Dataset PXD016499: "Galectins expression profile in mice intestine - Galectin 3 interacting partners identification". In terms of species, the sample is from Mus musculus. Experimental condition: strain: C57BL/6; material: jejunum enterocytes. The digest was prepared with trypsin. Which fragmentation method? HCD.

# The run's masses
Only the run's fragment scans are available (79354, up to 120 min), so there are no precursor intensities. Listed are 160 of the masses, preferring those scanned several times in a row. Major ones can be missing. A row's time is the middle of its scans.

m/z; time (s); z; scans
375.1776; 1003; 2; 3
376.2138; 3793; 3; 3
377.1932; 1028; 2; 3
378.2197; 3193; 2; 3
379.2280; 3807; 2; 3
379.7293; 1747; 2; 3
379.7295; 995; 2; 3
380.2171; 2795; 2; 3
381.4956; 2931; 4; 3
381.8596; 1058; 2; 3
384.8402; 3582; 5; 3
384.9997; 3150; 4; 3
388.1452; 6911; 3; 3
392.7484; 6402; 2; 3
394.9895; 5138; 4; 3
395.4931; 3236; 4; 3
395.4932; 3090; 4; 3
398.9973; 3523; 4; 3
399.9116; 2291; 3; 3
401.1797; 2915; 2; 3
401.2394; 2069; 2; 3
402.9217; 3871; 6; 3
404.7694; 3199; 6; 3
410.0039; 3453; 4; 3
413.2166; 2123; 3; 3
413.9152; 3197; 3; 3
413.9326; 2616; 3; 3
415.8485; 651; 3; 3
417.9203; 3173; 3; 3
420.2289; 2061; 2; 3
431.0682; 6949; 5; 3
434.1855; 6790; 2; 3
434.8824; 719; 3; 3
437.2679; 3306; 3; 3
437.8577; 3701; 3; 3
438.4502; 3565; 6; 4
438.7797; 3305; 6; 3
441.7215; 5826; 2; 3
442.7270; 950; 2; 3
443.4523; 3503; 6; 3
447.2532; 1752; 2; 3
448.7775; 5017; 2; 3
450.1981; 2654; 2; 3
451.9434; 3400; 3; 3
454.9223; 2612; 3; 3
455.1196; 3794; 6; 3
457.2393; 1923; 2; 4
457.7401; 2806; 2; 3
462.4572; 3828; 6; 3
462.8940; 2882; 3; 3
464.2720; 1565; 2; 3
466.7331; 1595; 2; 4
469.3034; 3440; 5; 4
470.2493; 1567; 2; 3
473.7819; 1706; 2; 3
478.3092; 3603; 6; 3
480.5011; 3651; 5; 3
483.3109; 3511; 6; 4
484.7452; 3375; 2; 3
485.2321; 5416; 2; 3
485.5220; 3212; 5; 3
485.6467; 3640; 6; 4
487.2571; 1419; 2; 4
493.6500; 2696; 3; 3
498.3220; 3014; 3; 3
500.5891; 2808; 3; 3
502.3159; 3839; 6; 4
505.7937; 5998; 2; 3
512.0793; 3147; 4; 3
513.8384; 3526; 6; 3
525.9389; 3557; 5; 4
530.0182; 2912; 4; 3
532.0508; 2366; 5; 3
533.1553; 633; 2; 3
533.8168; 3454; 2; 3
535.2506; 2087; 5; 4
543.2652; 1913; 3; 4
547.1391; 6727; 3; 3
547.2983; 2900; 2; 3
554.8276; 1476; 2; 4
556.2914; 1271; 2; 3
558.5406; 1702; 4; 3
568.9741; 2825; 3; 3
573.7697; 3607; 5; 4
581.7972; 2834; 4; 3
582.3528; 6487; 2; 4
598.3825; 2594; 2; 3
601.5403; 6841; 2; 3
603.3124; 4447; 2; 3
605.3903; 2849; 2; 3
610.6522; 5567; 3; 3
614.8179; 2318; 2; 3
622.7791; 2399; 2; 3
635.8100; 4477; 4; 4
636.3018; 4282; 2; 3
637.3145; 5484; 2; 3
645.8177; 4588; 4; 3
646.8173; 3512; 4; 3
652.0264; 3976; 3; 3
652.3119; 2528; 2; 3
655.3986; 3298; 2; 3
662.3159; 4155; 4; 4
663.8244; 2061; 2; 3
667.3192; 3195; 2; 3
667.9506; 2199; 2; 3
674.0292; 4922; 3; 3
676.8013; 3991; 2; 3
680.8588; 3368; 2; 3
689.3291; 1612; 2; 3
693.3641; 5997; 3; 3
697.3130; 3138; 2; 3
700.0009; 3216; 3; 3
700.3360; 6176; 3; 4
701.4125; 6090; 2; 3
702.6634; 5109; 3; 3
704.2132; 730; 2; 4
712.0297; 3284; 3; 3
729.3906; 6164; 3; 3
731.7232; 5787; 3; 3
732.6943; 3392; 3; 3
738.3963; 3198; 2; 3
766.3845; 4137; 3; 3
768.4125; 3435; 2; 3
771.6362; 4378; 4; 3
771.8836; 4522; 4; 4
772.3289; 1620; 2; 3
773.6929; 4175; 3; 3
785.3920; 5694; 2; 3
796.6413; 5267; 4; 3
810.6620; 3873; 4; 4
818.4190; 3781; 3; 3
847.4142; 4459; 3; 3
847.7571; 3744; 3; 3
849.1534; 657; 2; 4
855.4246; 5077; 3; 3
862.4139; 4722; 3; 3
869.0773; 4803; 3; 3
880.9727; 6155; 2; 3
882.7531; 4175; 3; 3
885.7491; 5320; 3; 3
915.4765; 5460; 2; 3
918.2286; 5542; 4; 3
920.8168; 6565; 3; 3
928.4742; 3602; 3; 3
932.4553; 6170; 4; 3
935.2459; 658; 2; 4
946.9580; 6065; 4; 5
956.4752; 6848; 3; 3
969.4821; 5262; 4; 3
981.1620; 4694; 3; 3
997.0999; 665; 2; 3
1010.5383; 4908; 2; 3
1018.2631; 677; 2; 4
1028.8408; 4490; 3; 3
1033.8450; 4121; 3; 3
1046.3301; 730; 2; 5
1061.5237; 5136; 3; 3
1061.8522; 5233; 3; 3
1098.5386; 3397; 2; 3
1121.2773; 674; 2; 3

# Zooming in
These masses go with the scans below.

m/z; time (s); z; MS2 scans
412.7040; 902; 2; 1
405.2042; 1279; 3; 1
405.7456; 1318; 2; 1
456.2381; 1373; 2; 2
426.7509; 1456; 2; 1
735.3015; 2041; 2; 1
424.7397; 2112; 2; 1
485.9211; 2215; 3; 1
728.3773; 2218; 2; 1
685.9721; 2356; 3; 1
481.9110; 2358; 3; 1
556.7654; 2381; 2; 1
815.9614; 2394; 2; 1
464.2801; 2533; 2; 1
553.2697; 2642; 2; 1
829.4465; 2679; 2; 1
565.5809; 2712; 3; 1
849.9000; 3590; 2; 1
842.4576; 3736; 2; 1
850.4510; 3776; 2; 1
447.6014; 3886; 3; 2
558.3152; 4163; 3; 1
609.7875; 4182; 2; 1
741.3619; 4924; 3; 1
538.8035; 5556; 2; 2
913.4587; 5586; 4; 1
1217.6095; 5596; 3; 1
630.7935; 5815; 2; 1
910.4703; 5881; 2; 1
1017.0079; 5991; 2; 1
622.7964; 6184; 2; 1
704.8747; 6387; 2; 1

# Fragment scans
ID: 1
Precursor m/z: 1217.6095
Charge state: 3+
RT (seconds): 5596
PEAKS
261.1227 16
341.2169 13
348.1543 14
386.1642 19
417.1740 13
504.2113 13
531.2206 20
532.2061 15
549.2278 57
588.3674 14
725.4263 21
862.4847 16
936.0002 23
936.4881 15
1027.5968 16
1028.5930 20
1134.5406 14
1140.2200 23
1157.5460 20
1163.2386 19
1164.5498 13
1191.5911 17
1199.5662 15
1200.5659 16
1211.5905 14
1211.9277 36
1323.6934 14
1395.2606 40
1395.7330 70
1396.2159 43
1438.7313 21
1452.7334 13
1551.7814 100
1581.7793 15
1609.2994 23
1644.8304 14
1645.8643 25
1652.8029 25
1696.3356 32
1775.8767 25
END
Interpreted peaks: 1551.7814 -> y27(2+) | 549.2278 -> b5 | 1395.2606 -> y24(2+) | 1211.9277 -> prec-NH3(3+) | 1775.8767 -> y15 | 1652.8029 -> b29(2+) | 936.0002 -> y16-H2O(2+) | 1438.7313 -> y25(2+) | 725.4263 -> y6 | 1157.5460 -> b11 | 531.2206 -> b5-H2O | 386.1642 -> int(PSSN) | 862.4847 -> y7 | 261.1227 -> b2 | 532.2061 -> b5-NH3 | 1581.7793 -> y13 | 936.4881 -> y16-NH3(2+) | 348.1543 -> b3 | 1323.6934 -> y11 | 1211.5905 -> prec-H2O(3+) | 588.3674 -> y5 | 1134.5406 -> y19(2+) | 1164.5498 -> b21(2+) | 417.1740 -> b4-H2O | 1452.7334 -> y12
Leading candidate: YPSSNPESPVVILYSEIGHEEFSNIHHQLISK
Confidence in the match: very likely, 90%

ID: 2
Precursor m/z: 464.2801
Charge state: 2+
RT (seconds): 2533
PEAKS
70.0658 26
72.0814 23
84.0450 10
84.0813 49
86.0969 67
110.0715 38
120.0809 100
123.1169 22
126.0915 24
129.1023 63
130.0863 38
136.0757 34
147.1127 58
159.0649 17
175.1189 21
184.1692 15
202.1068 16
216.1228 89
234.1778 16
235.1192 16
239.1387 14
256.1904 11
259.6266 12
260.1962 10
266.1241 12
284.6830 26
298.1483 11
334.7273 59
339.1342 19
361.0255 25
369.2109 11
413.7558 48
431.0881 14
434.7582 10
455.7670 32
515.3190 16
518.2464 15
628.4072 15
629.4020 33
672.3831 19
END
Interpreted peaks: nothing assigned
Leading candidate: unknown

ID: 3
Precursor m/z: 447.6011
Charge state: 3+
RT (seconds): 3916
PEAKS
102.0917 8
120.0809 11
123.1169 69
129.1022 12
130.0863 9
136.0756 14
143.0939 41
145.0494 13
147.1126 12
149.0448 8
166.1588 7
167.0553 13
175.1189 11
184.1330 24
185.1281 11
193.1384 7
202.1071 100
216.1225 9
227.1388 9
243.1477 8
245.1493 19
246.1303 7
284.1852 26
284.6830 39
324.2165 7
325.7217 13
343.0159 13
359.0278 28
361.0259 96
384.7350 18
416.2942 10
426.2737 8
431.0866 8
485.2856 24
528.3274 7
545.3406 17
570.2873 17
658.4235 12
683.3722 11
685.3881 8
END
Interpreted peaks: 545.3406 -> y4 | 658.4235 -> y5 | 683.3722 -> b6 | 175.1189 -> y1 | 185.1281 -> b2 | 416.2942 -> y3 | 426.2737 -> b4
Leading candidate: IALQQELEIKR
Confidence in the match: very likely, 85%

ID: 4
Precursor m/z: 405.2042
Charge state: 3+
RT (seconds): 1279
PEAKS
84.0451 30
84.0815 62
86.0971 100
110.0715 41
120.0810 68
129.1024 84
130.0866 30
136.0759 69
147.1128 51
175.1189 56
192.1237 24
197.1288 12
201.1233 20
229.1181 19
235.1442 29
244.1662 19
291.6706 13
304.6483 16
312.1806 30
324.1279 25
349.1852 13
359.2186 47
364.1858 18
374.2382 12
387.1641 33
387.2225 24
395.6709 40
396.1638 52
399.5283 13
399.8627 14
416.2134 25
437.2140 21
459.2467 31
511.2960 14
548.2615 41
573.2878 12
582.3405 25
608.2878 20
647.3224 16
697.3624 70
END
Interpreted peaks: 120.0810 -> imm. F | 175.1189 -> y1 | 110.0715 -> imm. H | 459.2467 -> y3 | 84.0451 -> imm. E-H2O | 312.1806 -> y2 | 608.2878 -> b5 | 304.6483 -> b5(2+) | 399.8627 -> prec-NH3(3+) isotope | 399.5283 -> prec-NH3(3+)
Leading candidate: HRAENFFHR
Confidence in the match: near certain, 99%
Probable second peptide in the scan: IDAHLNK, 2+, precursor 405.73. Ions: 147.1128 -> y1 | 229.1181 -> b2 | 374.2382 -> y3 | 437.2140 -> b4 | 511.2960 -> y4 | 697.3624 -> y6

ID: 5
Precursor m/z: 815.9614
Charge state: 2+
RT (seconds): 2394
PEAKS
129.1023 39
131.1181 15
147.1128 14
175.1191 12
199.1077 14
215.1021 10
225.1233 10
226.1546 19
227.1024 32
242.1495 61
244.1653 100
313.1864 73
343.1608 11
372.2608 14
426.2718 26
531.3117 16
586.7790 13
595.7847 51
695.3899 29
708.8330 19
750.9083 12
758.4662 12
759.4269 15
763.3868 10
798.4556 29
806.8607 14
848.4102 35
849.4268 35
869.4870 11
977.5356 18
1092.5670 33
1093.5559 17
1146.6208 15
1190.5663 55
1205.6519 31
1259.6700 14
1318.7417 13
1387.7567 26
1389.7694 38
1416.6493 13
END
Interpreted peaks: 244.1653 -> y2 | 313.1864 -> b3 | 242.1495 -> b2 | 129.1023 -> y1-H2O | 1389.7694 -> y12 | 1092.5670 -> y9 | 1205.6519 -> y10 | 695.3899 -> y12(2+) | 426.2718 -> b4 | 1387.7567 -> b12 | 226.1546 -> y2-H2O | 977.5356 -> y8 | 1259.6700 -> b11 | 372.2608 -> y3 | 147.1128 -> y1 | 1318.7417 -> y11 | 750.9083 -> y13-NH3(2+) | 225.1233 -> b2-NH3
Leading candidate: IQALLDKYNAEKPK
Confidence in the match: near certain, 99%

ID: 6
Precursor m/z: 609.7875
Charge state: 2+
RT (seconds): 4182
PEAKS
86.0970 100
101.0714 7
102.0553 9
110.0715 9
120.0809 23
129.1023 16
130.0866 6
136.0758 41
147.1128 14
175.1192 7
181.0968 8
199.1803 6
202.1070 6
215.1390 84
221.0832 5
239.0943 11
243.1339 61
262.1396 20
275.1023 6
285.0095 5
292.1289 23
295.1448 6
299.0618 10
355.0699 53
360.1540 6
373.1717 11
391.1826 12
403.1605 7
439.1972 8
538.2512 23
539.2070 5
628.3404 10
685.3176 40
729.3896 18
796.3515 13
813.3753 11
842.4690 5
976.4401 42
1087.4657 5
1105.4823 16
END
Interpreted peaks: 86.0970 -> imm. L/I | 215.1390 -> a2 | 243.1339 -> b2 | 976.4401 -> y7 | 136.0758 -> imm. Y | 685.3176 -> y5 | 292.1289 -> int(YQ) | 538.2512 -> y4 | 120.0809 -> imm. F | 262.1396 -> y2 | 1105.4823 -> y8 | 129.1023 -> y1-H2O | 147.1128 -> y1 | 796.3515 -> y6-NH3 | 391.1826 -> y3 | 813.3753 -> y6 | 373.1717 -> y3-H2O | 102.0553 -> imm. E | 439.1972 -> int(YQF) | 101.0714 -> imm. Q | 130.0866 -> y1-NH3 | 295.1448 -> int(FF) | 1087.4657 -> y8-H2O
Leading candidate: IEYQFFEDK
Confidence in the match: near certain, 99%

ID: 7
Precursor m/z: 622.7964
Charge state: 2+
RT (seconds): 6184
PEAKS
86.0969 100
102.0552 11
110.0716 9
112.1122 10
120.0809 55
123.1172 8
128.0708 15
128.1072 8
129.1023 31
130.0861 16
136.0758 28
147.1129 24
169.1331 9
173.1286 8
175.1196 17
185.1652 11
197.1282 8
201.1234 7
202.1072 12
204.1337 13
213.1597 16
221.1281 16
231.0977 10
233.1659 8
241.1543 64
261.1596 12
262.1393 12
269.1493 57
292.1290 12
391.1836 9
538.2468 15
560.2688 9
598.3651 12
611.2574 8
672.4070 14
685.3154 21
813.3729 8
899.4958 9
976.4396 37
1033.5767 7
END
Compared with scan 6, this peptide measures about 26.02 Da heavier. Recurring here: scan 6's y1, y2, y3, y4, y5, y6 and y7. Moved by the same mass: that scan's b2 to 269.1493.
Interpreted peaks: 86.0969 -> imm. L/I | 241.1543 -> a2 | 269.1493 -> b2 | 120.0809 -> imm. F | 976.4396 -> y7 | 129.1023 -> y1-H2O | 136.0758 -> imm. Y | 147.1129 -> y1 | 685.3154 -> y5 | 130.0861 -> y1-NH3 | 538.2468 -> y4 | 262.1393 -> y2 | 292.1290 -> int(YQ) | 102.0552 -> imm. E | 112.1122 -> a1 | 391.1836 -> y3 | 560.2688 -> b4 | 813.3729 -> y6
Leading candidate: [+26.0157]-IEYQFFEDK
Confidence in the match: likely, 80%

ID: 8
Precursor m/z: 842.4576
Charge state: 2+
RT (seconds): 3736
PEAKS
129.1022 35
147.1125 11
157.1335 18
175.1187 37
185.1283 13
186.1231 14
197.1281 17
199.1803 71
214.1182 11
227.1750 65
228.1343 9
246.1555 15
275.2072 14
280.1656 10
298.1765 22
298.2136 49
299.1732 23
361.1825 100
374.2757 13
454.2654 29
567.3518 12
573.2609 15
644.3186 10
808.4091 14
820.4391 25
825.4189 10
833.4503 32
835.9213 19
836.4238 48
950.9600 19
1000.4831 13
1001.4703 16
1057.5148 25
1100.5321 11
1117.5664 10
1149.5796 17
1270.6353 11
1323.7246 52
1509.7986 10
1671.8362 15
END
Interpreted peaks: 361.1825 -> y3 | 1323.7246 -> b13 | 175.1187 -> y1 | 833.4503 -> prec-H2O(2+) | 454.2654 -> b5 | 298.1765 -> b3 | 197.1281 -> b2 | 1001.4703 -> y9-NH3 | 573.2609 -> y5 | 1000.4831 -> y9-H2O | 567.3518 -> b6 | 1270.6353 -> y12-NH3 | 1100.5321 -> y10-NH3 | 1117.5664 -> y10 | 280.1656 -> b3-H2O | 1509.7986 -> b15
Leading candidate: [+26.0157]-VATVGLVTSTRPDGER
Confidence in the match: toss-up, 40%

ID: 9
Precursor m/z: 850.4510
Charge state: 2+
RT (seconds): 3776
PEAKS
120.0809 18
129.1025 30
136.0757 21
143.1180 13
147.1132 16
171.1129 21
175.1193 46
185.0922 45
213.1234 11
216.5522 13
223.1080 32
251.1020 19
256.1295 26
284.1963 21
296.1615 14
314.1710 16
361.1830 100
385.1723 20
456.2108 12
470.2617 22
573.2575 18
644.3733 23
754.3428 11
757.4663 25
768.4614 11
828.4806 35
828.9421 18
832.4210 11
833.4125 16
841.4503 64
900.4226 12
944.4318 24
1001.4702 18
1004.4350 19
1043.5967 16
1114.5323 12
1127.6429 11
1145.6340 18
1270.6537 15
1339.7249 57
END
Interpreted peaks: 361.1830 -> y3 | 841.4503 -> prec-H2O(2+) | 1339.7249 -> b13 | 175.1193 -> y1 | 470.2617 -> b5 | 171.1129 -> int(GL) | 1001.4702 -> y9-NH3 | 573.2575 -> y5 | 314.1710 -> b3 | 296.1615 -> b3-H2O | 143.1180 -> int(GL-CO) | 900.4226 -> y8-NH3 | 213.1234 -> b2 | 1127.6429 -> b11
Leading candidate: [+42.0106]-VATVGLVTSTRPDGER
Confidence in the match: long shot, 35%

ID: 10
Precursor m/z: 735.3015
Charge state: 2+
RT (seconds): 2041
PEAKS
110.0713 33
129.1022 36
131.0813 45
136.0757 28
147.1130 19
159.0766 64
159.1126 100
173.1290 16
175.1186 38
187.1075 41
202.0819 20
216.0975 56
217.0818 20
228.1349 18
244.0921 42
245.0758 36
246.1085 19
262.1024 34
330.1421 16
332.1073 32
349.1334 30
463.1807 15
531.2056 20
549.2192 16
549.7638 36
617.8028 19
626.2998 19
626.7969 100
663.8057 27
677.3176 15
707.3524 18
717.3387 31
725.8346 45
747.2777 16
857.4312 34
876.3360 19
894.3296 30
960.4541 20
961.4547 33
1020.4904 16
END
Interpreted peaks: 159.0766 -> b2 | 131.0813 -> a2 | 244.0921 -> y2-H2O | 245.0758 -> y2-NH3 | 262.1024 -> y2 | 332.1073 -> y3-NH3 | 349.1334 -> y3 | 894.3296 -> b9 | 531.2056 -> b6-H2O | 246.1085 -> b3 | 876.3360 -> b9-H2O | 549.2192 -> b6 | 747.2777 -> b8-H2O | 330.1421 -> int(NSQ) | 463.1807 -> y4
Leading candidate: SASSDTSEELNSQD
Confidence in the match: very likely, 90%

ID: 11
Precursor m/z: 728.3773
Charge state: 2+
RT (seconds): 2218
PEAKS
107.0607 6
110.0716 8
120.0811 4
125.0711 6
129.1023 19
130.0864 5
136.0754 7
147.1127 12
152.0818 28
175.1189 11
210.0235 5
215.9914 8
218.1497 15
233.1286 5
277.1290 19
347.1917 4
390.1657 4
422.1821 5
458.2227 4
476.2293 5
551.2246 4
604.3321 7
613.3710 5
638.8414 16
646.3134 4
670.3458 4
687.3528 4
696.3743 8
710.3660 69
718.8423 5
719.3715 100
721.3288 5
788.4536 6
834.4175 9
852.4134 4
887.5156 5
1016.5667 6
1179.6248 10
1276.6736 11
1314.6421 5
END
Interpreted peaks: 719.3715 -> prec-H2O(2+) | 152.0818 -> a1 | 277.1290 -> b2 | 129.1023 -> y1-H2O | 638.8414 -> y11(2+) | 218.1497 -> y2 | 147.1127 -> y1 | 1276.6736 -> y11 | 1179.6248 -> y10 | 834.4175 -> b7-H2O | 110.0716 -> imm. H | 604.3321 -> y5 | 136.0754 -> imm. Y | 788.4536 -> y7 | 1016.5667 -> y9 | 476.2293 -> y4 | 887.5156 -> y8 | 422.1821 -> b3-H2O | 130.0864 -> y1-NH3 | 721.3288 -> b6-H2O | 347.1917 -> y3 | 390.1657 -> int(PYE) | 551.2246 -> b4-H2O | 458.2227 -> y4-H2O | 646.3134 -> b11-H2O(2+) | 852.4134 -> b7
Leading candidate: [+42.0106]-HPYEVAIKEEAK
Confidence in the match: very likely, 85%

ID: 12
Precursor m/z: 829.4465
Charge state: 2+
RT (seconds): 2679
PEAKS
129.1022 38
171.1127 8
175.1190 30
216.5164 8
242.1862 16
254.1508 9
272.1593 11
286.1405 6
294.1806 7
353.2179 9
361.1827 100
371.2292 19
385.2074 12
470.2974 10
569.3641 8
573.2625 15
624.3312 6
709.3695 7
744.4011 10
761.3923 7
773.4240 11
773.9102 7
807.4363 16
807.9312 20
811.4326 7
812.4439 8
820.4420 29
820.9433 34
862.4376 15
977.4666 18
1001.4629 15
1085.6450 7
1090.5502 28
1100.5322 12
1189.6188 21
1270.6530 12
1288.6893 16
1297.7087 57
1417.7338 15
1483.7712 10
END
Interpreted peaks: 361.1827 -> y3 | 1297.7087 -> b13 | 820.9433 -> prec-H2O(2+) isotope | 175.1190 -> y1 | 820.4420 -> prec-H2O(2+) | 371.2292 -> b4 | 1001.4629 -> y9-NH3 | 573.2625 -> y5 | 1100.5322 -> y10-NH3 | 272.1593 -> b3 | 1483.7712 -> b15 | 744.4011 -> y14(2+) | 353.2179 -> b4-H2O | 254.1508 -> b3-H2O | 171.1127 -> b2
Leading candidate: VATVGLVTSTRPDGER
Confidence in the match: very likely, 90%

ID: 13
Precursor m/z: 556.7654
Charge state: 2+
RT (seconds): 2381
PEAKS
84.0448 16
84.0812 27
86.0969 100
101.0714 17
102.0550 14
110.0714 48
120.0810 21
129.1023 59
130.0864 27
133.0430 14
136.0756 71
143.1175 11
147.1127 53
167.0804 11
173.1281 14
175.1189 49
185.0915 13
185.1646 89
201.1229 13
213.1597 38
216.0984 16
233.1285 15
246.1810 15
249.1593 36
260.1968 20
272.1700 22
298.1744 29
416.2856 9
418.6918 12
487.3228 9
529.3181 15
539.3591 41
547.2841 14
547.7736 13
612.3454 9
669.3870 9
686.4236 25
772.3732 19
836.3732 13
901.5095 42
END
Interpreted peaks: 86.0969 -> imm. L/I | 136.0756 -> imm. Y | 175.1189 -> y1 | 249.1593 -> a2 | 272.1700 -> y2 | 772.3732 -> y7-CH4SO | 133.0430 -> imm. C(cam) | 836.3732 -> y7 | 418.6918 -> y7(2+) | 612.3454 -> y6-CH4SO
Leading candidate: YLC[+57.0215]M[+15.9949]ASVPR
Confidence in the match: near certain, 99%
Probable second peptide in the scan: VLSQQAAAVVK, 2+, precursor 557.33. Ions: 147.1127 -> y1 | 213.1597 -> b2 | 246.1810 -> y2 | 416.2856 -> y4 | 487.3228 -> y5 | 686.4236 -> y7 | 901.5095 -> y9

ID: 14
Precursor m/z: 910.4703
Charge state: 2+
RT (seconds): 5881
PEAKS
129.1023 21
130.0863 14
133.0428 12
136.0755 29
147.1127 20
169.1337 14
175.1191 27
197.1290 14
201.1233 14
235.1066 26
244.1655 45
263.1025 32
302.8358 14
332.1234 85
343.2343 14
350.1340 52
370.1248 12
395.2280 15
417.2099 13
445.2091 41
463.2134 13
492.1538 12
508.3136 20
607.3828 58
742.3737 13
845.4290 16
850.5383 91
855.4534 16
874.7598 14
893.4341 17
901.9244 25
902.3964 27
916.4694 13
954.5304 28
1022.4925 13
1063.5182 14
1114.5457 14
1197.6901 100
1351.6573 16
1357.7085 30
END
Interpreted peaks: 1197.6901 -> y11 | 850.5383 -> y8 | 332.1234 -> b3-H2O | 607.3828 -> int(PPTVIV) | 350.1340 -> b3 | 244.1655 -> y2 | 445.2091 -> b4-H2O | 263.1025 -> b2 | 1357.7085 -> y12 | 136.0755 -> imm. Y | 235.1066 -> a2 | 129.1023 -> y1-H2O | 147.1127 -> y1 | 508.3136 -> int(PPTVI) | 395.2280 -> int(PPTV) | 197.1290 -> int(VP) | 201.1233 -> int(SI) | 343.2343 -> y3 | 169.1337 -> int(VP-CO) | 130.0863 -> y1-NH3 | 463.2134 -> b4 | 133.0428 -> imm. C(cam)
Leading candidate: DFSIC[+57.0215]PSYPPTVIVPK
Confidence in the match: near certain, 99%

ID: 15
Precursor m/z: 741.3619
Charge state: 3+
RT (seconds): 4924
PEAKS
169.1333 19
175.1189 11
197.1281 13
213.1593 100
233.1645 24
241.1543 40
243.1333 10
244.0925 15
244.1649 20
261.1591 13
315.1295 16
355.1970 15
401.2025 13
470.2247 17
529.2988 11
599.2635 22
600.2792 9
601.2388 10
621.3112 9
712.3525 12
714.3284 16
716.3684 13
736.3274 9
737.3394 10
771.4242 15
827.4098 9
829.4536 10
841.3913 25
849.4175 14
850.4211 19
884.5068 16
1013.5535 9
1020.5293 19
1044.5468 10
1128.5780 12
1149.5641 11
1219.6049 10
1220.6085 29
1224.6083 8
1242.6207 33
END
Interpreted peaks: 315.1295 -> b3 | 244.0925 -> b2 | 716.3684 -> y6 | 175.1189 -> y1 | 1044.5468 -> y10 | 829.4536 -> y7
Leading candidate: DQAVSVSFGGTEGSALQDVAQR
Confidence in the match: very likely, 90%

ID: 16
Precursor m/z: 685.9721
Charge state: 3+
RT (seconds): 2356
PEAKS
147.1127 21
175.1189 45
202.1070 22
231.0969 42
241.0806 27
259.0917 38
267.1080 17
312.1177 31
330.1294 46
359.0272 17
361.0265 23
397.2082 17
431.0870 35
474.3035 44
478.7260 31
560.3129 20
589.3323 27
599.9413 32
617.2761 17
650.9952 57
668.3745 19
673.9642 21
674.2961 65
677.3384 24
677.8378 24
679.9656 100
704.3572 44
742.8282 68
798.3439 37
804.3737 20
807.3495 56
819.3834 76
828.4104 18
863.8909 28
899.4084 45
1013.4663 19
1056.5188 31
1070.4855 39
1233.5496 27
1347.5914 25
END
Interpreted peaks: 679.9656 -> prec-H2O(3+) | 819.3834 -> y7 | 742.8282 -> y13(2+) | 674.2961 -> y12(2+) | 807.3495 -> y14(2+) | 330.1294 -> b3 | 175.1189 -> y1 | 899.4084 -> y16(2+) | 474.3035 -> y4 | 704.3572 -> y6 | 231.0969 -> a2 | 1070.4855 -> y10 | 259.0917 -> b2 | 798.3439 -> y14-H2O(2+) | 599.9413 -> y16(3+) | 312.1177 -> b3-H2O | 478.7260 -> y8(2+) | 863.8909 -> y15(2+) | 589.3323 -> y5 | 1233.5496 -> y11 | 241.0806 -> b2-H2O | 1347.5914 -> y12 | 1013.4663 -> y9 | 617.2761 -> y11(2+) | 267.1080 -> int(EH)
Leading candidate: EEAIEHNYGGHDDDLSVR
Confidence in the match: near certain, 99%

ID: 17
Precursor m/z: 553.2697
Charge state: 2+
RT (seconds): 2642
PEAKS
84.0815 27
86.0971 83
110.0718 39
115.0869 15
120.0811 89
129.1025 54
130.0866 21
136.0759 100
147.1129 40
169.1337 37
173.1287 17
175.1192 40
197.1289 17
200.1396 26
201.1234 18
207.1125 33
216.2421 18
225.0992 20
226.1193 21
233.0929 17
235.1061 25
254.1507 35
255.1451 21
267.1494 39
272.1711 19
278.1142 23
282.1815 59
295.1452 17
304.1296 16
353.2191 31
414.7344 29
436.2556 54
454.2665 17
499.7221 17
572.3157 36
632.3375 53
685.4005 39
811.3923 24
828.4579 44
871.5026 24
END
Interpreted peaks: 136.0759 -> imm. Y | 120.0811 -> imm. F | 129.1025 -> y1-H2O | 147.1129 -> y1 | 267.1494 -> a2 | 84.0815 -> imm. K-NH3 | 811.3923 -> y8 | 130.0866 -> y1-NH3 | 295.1452 -> b2
Leading candidate: FFATYGSGQK
Confidence in the match: toss-up, 60%

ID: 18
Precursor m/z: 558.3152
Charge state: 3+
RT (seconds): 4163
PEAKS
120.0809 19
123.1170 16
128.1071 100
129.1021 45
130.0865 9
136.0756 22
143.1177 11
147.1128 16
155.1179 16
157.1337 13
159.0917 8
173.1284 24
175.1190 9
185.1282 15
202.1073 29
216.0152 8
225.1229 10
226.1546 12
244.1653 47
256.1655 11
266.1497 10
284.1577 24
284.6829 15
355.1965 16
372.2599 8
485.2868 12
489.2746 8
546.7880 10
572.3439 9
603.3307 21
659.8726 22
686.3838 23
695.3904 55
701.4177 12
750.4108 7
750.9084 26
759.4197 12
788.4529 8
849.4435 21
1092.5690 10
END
Compared with scan 5, this peptide measures about 42.02 Da heavier. Shared peaks include that scan's y1, y2, y3, y9 and y12(2+). Shifted by that mass: scan 5's b2 to 284.1577, b3 to 355.1965.
Interpreted peaks: 128.1071 -> a1 | 695.3904 -> y12(2+) | 244.1653 -> y2 | 129.1021 -> y1-H2O | 750.9084 -> y13-NH3(2+) | 284.1577 -> b2 | 686.3838 -> y6 | 136.0756 -> imm. Y | 659.8726 -> y11(2+) | 849.4435 -> y7 | 603.3307 -> y10(2+) | 147.1128 -> y1 | 355.1965 -> b3 | 185.1282 -> int(AL) | 157.1337 -> int(AL-CO) | 226.1546 -> y2-H2O | 759.4197 -> y13(2+) | 256.1655 -> a2 | 1092.5690 -> y9 | 266.1497 -> b2-H2O | 546.7880 -> y9(2+) | 130.0865 -> y1-NH3 | 572.3439 -> y5 | 489.2746 -> y8(2+) | 372.2599 -> y3 | 750.4108 -> y13-H2O(2+)
Leading candidate: [+42.0106]-IQALLDKYNAEKPK
Confidence in the match: very likely, 85%

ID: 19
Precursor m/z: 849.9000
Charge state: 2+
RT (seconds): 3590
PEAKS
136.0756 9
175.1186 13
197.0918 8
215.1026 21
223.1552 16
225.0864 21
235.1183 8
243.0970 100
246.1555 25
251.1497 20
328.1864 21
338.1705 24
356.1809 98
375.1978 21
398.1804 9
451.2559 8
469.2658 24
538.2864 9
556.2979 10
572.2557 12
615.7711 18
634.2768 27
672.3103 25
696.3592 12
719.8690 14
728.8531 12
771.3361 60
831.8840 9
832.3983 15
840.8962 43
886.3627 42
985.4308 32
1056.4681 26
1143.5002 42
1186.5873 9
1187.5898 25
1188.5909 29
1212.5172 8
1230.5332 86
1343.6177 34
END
Interpreted peaks: 243.0970 -> b2 | 356.1809 -> b3 | 1230.5332 -> y12 | 771.3361 -> y7 | 840.8962 -> prec-H2O(2+) | 886.3627 -> y8 | 1143.5002 -> y11 | 1343.6177 -> y13 | 985.4308 -> y9 | 634.2768 -> y6 | 1056.4681 -> y10 | 672.3103 -> y13(2+) | 246.1555 -> y2 | 338.1705 -> b3-H2O | 469.2658 -> b4 | 225.0864 -> b2-H2O | 328.1864 -> a3 | 215.1026 -> a2 | 375.1978 -> y3 | 615.7711 -> y12(2+) | 175.1186 -> y1 | 728.8531 -> y14(2+) | 572.2557 -> y11(2+) | 696.3592 -> b7-H2O | 556.2979 -> b5 | 538.2864 -> b5-H2O | 451.2559 -> b4-H2O | 1212.5172 -> y12-H2O
Leading candidate: [+42.0106]-EALLSSAVDHGSDEAR
Confidence in the match: likely, 65%

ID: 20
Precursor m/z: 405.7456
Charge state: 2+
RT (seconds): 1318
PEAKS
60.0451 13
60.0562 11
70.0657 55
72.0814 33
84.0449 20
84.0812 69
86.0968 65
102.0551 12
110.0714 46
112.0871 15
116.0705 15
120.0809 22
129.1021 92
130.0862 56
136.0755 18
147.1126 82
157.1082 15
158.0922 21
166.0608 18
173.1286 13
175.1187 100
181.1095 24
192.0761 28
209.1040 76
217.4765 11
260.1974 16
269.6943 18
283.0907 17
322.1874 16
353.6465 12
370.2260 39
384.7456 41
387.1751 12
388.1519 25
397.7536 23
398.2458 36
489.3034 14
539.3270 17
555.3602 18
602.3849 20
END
Interpreted peaks: 129.1021 -> y1-H2O | 147.1126 -> y1 | 209.1040 -> b2 | 84.0812 -> imm. K-NH3 | 86.0968 -> imm. L/I | 130.0862 -> y1-NH3 | 110.0714 -> imm. H | 370.2260 -> y7(2+) | 181.1095 -> a2 | 602.3849 -> y6 | 322.1874 -> b3 | 260.1974 -> y2 | 489.3034 -> y5
Leading candidate: AHLGTALK
Confidence in the match: near certain, 98%

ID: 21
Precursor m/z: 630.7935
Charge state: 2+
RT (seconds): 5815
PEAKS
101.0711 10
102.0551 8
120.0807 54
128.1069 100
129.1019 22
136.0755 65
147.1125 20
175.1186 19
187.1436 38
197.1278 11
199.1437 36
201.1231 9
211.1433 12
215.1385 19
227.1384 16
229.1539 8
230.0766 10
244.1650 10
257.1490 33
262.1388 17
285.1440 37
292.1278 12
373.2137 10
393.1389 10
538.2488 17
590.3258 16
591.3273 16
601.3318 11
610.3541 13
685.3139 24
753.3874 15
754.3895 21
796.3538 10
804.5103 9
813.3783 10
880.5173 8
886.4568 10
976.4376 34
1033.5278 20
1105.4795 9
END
Against scan 6, the neutral mass is about 42.01 Da heavier. Recurring here: scan 6's y1, y2, y4, y5, y6, y7 and y8. Moved by the same mass: that scan's b2 to 285.1440.
Interpreted peaks: 128.1069 -> a1 | 136.0755 -> imm. Y | 120.0807 -> imm. F | 285.1440 -> b2 | 976.4376 -> y7 | 257.1490 -> a2 | 685.3139 -> y5 | 129.1019 -> y1-H2O | 147.1125 -> y1 | 538.2488 -> y4 | 262.1388 -> y2 | 292.1278 -> int(YQ) | 813.3783 -> y6 | 796.3538 -> y6-NH3 | 101.0711 -> imm. Q | 1105.4795 -> y8 | 102.0551 -> imm. E
Leading candidate: [+42.0106]-IEYQFFEDK
Confidence in the match: very likely, 85%

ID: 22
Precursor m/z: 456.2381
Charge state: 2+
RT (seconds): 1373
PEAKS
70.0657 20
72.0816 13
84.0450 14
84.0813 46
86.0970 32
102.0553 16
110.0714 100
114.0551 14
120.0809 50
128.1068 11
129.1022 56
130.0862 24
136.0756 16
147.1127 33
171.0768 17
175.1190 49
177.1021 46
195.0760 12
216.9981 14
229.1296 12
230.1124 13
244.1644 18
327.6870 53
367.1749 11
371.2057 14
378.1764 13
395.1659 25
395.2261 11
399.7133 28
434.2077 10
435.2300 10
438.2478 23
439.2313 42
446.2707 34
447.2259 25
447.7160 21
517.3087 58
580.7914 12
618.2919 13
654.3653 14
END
Interpreted peaks: 110.0714 -> imm. H | 517.3087 -> y5 | 327.6870 -> y6(2+) | 175.1190 -> y1 | 446.2707 -> y4 | 86.0970 -> imm. L/I | 399.7133 -> y8(2+) | 395.1659 -> b4 | 447.2259 -> prec-H2O(2+) | 171.0768 -> b2 | 371.2057 -> y7(2+) | 654.3653 -> y6 | 114.0551 -> b1 | 230.1124 -> a3 | 367.1749 -> a4
Leading candidate: [+42.0106]-AGSHAGTLR
Confidence in the match: near certain, 99%

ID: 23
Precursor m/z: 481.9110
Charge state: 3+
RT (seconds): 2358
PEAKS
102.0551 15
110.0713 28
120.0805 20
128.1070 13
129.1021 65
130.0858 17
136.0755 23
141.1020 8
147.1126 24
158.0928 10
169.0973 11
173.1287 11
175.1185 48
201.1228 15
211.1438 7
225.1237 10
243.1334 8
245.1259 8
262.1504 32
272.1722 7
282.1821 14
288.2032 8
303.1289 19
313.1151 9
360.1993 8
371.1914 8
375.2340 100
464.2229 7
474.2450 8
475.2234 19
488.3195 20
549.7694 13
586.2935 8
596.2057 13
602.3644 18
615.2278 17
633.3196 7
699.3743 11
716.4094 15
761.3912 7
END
Interpreted peaks: nothing assigned
Leading candidate: unassigned

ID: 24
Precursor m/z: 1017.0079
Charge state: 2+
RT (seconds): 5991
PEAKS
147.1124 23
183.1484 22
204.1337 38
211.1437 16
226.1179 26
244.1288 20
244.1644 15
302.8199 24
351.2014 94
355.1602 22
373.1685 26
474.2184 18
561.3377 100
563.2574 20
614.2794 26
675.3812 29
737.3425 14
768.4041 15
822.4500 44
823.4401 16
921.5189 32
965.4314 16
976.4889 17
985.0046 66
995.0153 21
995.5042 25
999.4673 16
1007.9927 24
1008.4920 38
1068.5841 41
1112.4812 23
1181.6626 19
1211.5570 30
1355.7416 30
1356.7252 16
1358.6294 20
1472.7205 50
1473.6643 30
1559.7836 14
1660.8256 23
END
Interpreted peaks: 561.3377 -> y5 | 351.2014 -> y3 | 985.0046 -> prec-CH4SO(2+) | 822.4500 -> y7 | 1068.5841 -> y9 | 204.1337 -> y2 | 1008.4920 -> prec-NH3(2+) | 921.5189 -> y8 | 1211.5570 -> b11 | 1355.7416 -> y12 | 675.3812 -> y6 | 226.1179 -> b2-H2O | 373.1685 -> b3 | 614.2794 -> b6-CH4SO | 1007.9927 -> prec-H2O(2+) | 147.1124 -> y1 | 1112.4812 -> b10 | 1660.8256 -> y15 | 183.1484 -> int(PI-CO) | 355.1602 -> b3-H2O | 1358.6294 -> b12 | 244.1288 -> b2 | 1181.6626 -> y10 | 474.2184 -> b4 | 965.4314 -> b9 | 211.1437 -> int(PI) | 1559.7836 -> y14
Leading candidate: DKETGM[+15.9949]SSLFVFNPIFGK
Confidence in the match: near certain, 99%

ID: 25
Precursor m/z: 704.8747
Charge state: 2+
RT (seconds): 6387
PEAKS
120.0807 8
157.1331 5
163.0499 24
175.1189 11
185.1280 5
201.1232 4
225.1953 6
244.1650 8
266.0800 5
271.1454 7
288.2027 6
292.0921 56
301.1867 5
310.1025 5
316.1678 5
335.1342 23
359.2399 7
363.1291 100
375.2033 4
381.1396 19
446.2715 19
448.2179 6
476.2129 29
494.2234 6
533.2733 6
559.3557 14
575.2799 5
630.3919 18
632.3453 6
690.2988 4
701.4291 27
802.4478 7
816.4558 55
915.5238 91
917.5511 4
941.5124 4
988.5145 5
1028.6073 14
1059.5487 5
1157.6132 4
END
Interpreted peaks: 363.1291 -> b4-H2O | 915.5238 -> y9 | 292.0921 -> b3-H2O | 816.4558 -> y8 | 476.2129 -> b5-H2O | 701.4291 -> y7 | 381.1396 -> b4 | 446.2715 -> y4 | 630.3919 -> y6 | 1028.6073 -> y10 | 559.3557 -> y5 | 175.1189 -> y1 | 359.2399 -> y3 | 494.2234 -> b5 | 288.2027 -> y2 | 575.2799 -> b6-H2O | 185.1280 -> int(AI) | 310.1025 -> b3 | 157.1331 -> int(AI-CO) | 201.1232 -> int(LS)
Leading candidate: TGEAIVDAALSALR and a sodium ion in place of a proton (+21.982 Da), position not fixed by the fragments
Confidence in the match: very likely, 90%

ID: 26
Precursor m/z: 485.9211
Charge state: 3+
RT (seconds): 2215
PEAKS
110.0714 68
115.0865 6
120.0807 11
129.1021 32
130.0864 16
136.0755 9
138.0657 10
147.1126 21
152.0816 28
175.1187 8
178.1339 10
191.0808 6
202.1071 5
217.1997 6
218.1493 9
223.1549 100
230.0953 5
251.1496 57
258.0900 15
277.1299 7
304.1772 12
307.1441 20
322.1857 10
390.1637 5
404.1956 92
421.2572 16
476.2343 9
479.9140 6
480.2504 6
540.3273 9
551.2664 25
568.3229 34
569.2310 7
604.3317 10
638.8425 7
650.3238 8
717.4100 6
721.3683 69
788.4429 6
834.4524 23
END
The same neutral mass as scan 11, at another charge and at about the same time. The peaks in common include that scan's b2, y1, y2, y4, y5, y7 and y11(2+).
Interpreted peaks: 110.0714 -> imm. H | 129.1021 -> y1-H2O | 152.0816 -> a1 | 147.1126 -> y1 | 130.0864 -> y1-NH3 | 604.3317 -> y5 | 136.0755 -> imm. Y | 476.2343 -> y4 | 218.1493 -> y2 | 638.8425 -> y11(2+) | 277.1299 -> b2 | 569.2310 -> b4 | 480.2504 -> prec-NH3(3+) | 788.4429 -> y7 | 717.4100 -> y6 | 479.9140 -> prec-H2O(3+) | 390.1637 -> int(PYE)
Leading candidate: [+42.0106]-HPYEVAIKEEAK
Confidence in the match: likely, 70%

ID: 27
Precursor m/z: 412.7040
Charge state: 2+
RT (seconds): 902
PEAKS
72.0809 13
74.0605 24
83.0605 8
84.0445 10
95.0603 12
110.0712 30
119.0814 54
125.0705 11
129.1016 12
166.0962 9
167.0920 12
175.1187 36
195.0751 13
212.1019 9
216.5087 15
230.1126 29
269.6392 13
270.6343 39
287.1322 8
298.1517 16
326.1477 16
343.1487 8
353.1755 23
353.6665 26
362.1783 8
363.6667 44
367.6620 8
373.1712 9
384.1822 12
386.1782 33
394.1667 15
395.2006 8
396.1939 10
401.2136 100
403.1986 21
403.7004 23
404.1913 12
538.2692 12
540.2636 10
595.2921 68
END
Interpreted peaks: 401.2136 -> y3 | 595.2921 -> y5 | 175.1187 -> y1 | 110.0712 -> imm. H | 230.1126 -> b2 | 353.6665 -> y6-NH3(2+) | 74.0605 -> a1 | 353.1755 -> y6-H2O(2+) | 403.7004 -> prec-H2O(2+) | 298.1517 -> y5(2+) | 269.6392 -> y4(2+) | 538.2692 -> y4 | 384.1822 -> y3-NH3 | 404.1913 -> prec-NH3(2+) | 84.0445 -> imm. E-H2O | 212.1019 -> b2-H2O | 362.1783 -> y6(2+) | 287.1322 -> b3
Leading candidate: TQGHPER
Confidence in the match: near certain, 99%

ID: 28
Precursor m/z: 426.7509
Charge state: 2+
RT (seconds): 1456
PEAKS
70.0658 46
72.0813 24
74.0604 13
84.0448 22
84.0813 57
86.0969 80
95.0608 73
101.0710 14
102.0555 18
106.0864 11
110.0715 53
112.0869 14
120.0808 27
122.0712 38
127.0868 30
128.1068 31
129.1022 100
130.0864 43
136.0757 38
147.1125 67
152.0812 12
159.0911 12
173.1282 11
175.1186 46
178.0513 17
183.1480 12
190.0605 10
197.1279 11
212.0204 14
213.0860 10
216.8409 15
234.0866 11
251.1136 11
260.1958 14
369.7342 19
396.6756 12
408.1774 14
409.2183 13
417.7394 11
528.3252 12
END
Interpreted peaks: 129.1022 -> y1-H2O | 86.0969 -> imm. L/I | 147.1125 -> y1 | 84.0813 -> imm. K-NH3 | 110.0715 -> imm. H | 130.0864 -> y1-NH3 | 260.1958 -> y2 | 74.0604 -> imm. T | 409.2183 -> int(HLGT) | 417.7394 -> prec-H2O(2+) | 251.1136 -> b2
Leading candidate: [+42.0106]-AHLGTALK
Confidence in the match: long shot, 35%

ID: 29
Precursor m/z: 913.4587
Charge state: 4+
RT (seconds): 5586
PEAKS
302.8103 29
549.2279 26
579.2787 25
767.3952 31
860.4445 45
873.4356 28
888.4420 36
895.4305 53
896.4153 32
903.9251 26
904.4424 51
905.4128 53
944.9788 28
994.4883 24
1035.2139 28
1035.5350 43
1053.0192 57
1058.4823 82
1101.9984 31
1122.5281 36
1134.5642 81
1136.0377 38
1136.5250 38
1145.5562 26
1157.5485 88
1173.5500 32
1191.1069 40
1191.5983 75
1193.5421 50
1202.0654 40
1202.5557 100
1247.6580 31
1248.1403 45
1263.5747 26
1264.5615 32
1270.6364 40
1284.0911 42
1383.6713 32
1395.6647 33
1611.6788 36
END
Same neutral mass as scan 1, in a different charge state and at about the same time. Recurring here: that scan's b5, b11 and y19(2+).
Interpreted peaks: 1157.5485 -> b11 | 1058.4823 -> b10 | 1134.5642 -> y19(2+) | 1191.5983 -> y20(2+) isotope | 1053.0192 -> y18(2+) | 1191.1069 -> y20(2+) | 1270.6364 -> b12 | 888.4420 -> y15(2+) | 1247.6580 -> y21(2+) | 944.9788 -> y16(2+) | 549.2279 -> b5
Leading candidate: YPSSNPESPVVILYSEIGHEEFSNIHHQLISK
Confidence in the match: very likely, 90%

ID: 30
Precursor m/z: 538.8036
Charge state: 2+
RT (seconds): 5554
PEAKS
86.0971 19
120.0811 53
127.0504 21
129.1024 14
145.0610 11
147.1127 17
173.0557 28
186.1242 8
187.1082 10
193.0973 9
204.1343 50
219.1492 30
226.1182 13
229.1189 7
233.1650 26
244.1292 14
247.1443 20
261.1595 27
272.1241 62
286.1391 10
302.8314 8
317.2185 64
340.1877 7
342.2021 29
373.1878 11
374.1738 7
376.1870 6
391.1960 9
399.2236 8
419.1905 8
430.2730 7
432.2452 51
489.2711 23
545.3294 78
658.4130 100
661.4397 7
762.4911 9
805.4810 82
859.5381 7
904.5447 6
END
Interpreted peaks: 658.4130 -> y6 | 805.4810 -> y7 | 545.3294 -> y5 | 317.2185 -> y3 | 272.1241 -> b3 | 120.0811 -> imm. F | 432.2452 -> y4 | 204.1343 -> y2 | 219.1492 -> int(VF-CO) | 342.2021 -> int(LLD) | 173.0557 -> b2 | 261.1595 -> int(FL) | 233.1650 -> int(FL-CO) | 489.2711 -> int(FLLD) | 247.1443 -> int(VF) | 86.0971 -> imm. L/I | 147.1127 -> y1 | 244.1292 -> a3 | 129.1024 -> y1-H2O | 145.0610 -> a2 | 187.1082 -> y2-NH3 | 286.1391 -> int(DLG) | 391.1960 -> a4 | 399.2236 -> int(LDLG) | 186.1242 -> y2-H2O | 419.1905 -> b4 | 229.1189 -> int(LD) | 904.5447 -> y8
Leading candidate: GDVFLLDLGK
Confidence in the match: near certain, 99%

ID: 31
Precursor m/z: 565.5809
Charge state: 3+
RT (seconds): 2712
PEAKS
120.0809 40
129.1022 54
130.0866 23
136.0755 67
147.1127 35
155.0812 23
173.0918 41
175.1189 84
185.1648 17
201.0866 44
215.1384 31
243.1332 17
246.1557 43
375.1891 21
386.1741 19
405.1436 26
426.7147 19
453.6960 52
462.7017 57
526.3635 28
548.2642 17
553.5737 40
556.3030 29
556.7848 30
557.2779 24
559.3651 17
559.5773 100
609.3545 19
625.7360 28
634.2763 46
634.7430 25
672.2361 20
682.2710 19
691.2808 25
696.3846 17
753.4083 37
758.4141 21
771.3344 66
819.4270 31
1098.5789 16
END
Interpreted peaks: 559.5773 -> prec-H2O(3+) | 175.1189 -> y1 | 771.3344 -> y7 | 634.2763 -> y6 | 201.0866 -> b2 | 246.1557 -> y2 | 173.0918 -> a2 | 753.4083 -> b8-H2O | 625.7360 -> y12-H2O(2+) | 691.2808 -> y13(2+) | 634.7430 -> y12(2+) | 386.1741 -> y7(2+) | 682.2710 -> y13-H2O(2+)
Leading candidate: EALLSSAVDHGSDEAR plus a calcium ion in place of two protons (+37.947 Da), site not determined
Confidence in the match: toss-up, 40%

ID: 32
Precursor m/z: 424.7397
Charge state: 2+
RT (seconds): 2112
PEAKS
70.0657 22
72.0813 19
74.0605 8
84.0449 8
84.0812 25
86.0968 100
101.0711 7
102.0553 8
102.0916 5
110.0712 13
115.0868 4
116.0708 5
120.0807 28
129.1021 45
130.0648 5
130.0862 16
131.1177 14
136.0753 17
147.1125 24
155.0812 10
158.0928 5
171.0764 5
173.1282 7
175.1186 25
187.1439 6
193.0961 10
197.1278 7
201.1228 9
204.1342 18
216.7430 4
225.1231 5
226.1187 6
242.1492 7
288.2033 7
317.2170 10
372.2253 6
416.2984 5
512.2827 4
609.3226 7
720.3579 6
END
Interpreted peaks: nothing assigned
Leading candidate: none found

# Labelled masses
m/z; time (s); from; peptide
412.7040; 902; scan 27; TQGHPER
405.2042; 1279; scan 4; HRAENFFHR
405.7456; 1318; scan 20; AHLGTALK
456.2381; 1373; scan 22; [+42.0106]-AGSHAGTLR
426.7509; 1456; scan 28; [+42.0106]-AHLGTALK (only a guess)
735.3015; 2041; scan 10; SASSDTSEELNSQD
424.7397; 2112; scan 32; unknown
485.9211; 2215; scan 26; [+42.0106]-HPYEVAIKEEAK (uncertain)
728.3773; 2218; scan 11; [+42.0106]-HPYEVAIKEEAK
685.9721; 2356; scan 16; EEAIEHNYGGHDDDLSVR
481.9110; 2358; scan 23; unknown
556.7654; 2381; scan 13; YLC[+57.0215]M[+15.9949]ASVPR
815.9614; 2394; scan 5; IQALLDKYNAEKPK
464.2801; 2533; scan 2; unknown
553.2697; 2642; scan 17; FFATYGSGQK (uncertain)
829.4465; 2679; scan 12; VATVGLVTSTRPDGER
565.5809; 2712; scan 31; EALLSSAVDHGSDEAR with a calcium ion in place of two protons (+37.947 Da); the site is not settled (only a guess)
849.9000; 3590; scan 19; [+42.0106]-EALLSSAVDHGSDEAR (uncertain)
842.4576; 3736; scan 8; [+26.0157]-VATVGLVTSTRPDGER (only a guess)
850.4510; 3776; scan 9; [+42.0106]-VATVGLVTSTRPDGER (only a guess)
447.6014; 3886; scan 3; IALQQELEIKR
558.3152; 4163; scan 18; [+42.0106]-IQALLDKYNAEKPK
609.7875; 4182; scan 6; IEYQFFEDK
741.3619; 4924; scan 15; DQAVSVSFGGTEGSALQDVAQR
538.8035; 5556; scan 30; GDVFLLDLGK
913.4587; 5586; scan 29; YPSSNPESPVVILYSEIGHEEFSNIHHQLISK
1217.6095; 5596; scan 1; YPSSNPESPVVILYSEIGHEEFSNIHHQLISK
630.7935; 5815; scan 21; [+42.0106]-IEYQFFEDK
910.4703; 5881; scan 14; DFSIC[+57.0215]PSYPPTVIVPK
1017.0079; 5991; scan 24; DKETGM[+15.9949]SSLFVFNPIFGK
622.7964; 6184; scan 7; [+26.0157]-IEYQFFEDK (uncertain)
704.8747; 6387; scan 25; TGEAIVDAALSALR + a sodium ion in place of a proton (+21.982 Da) (site open)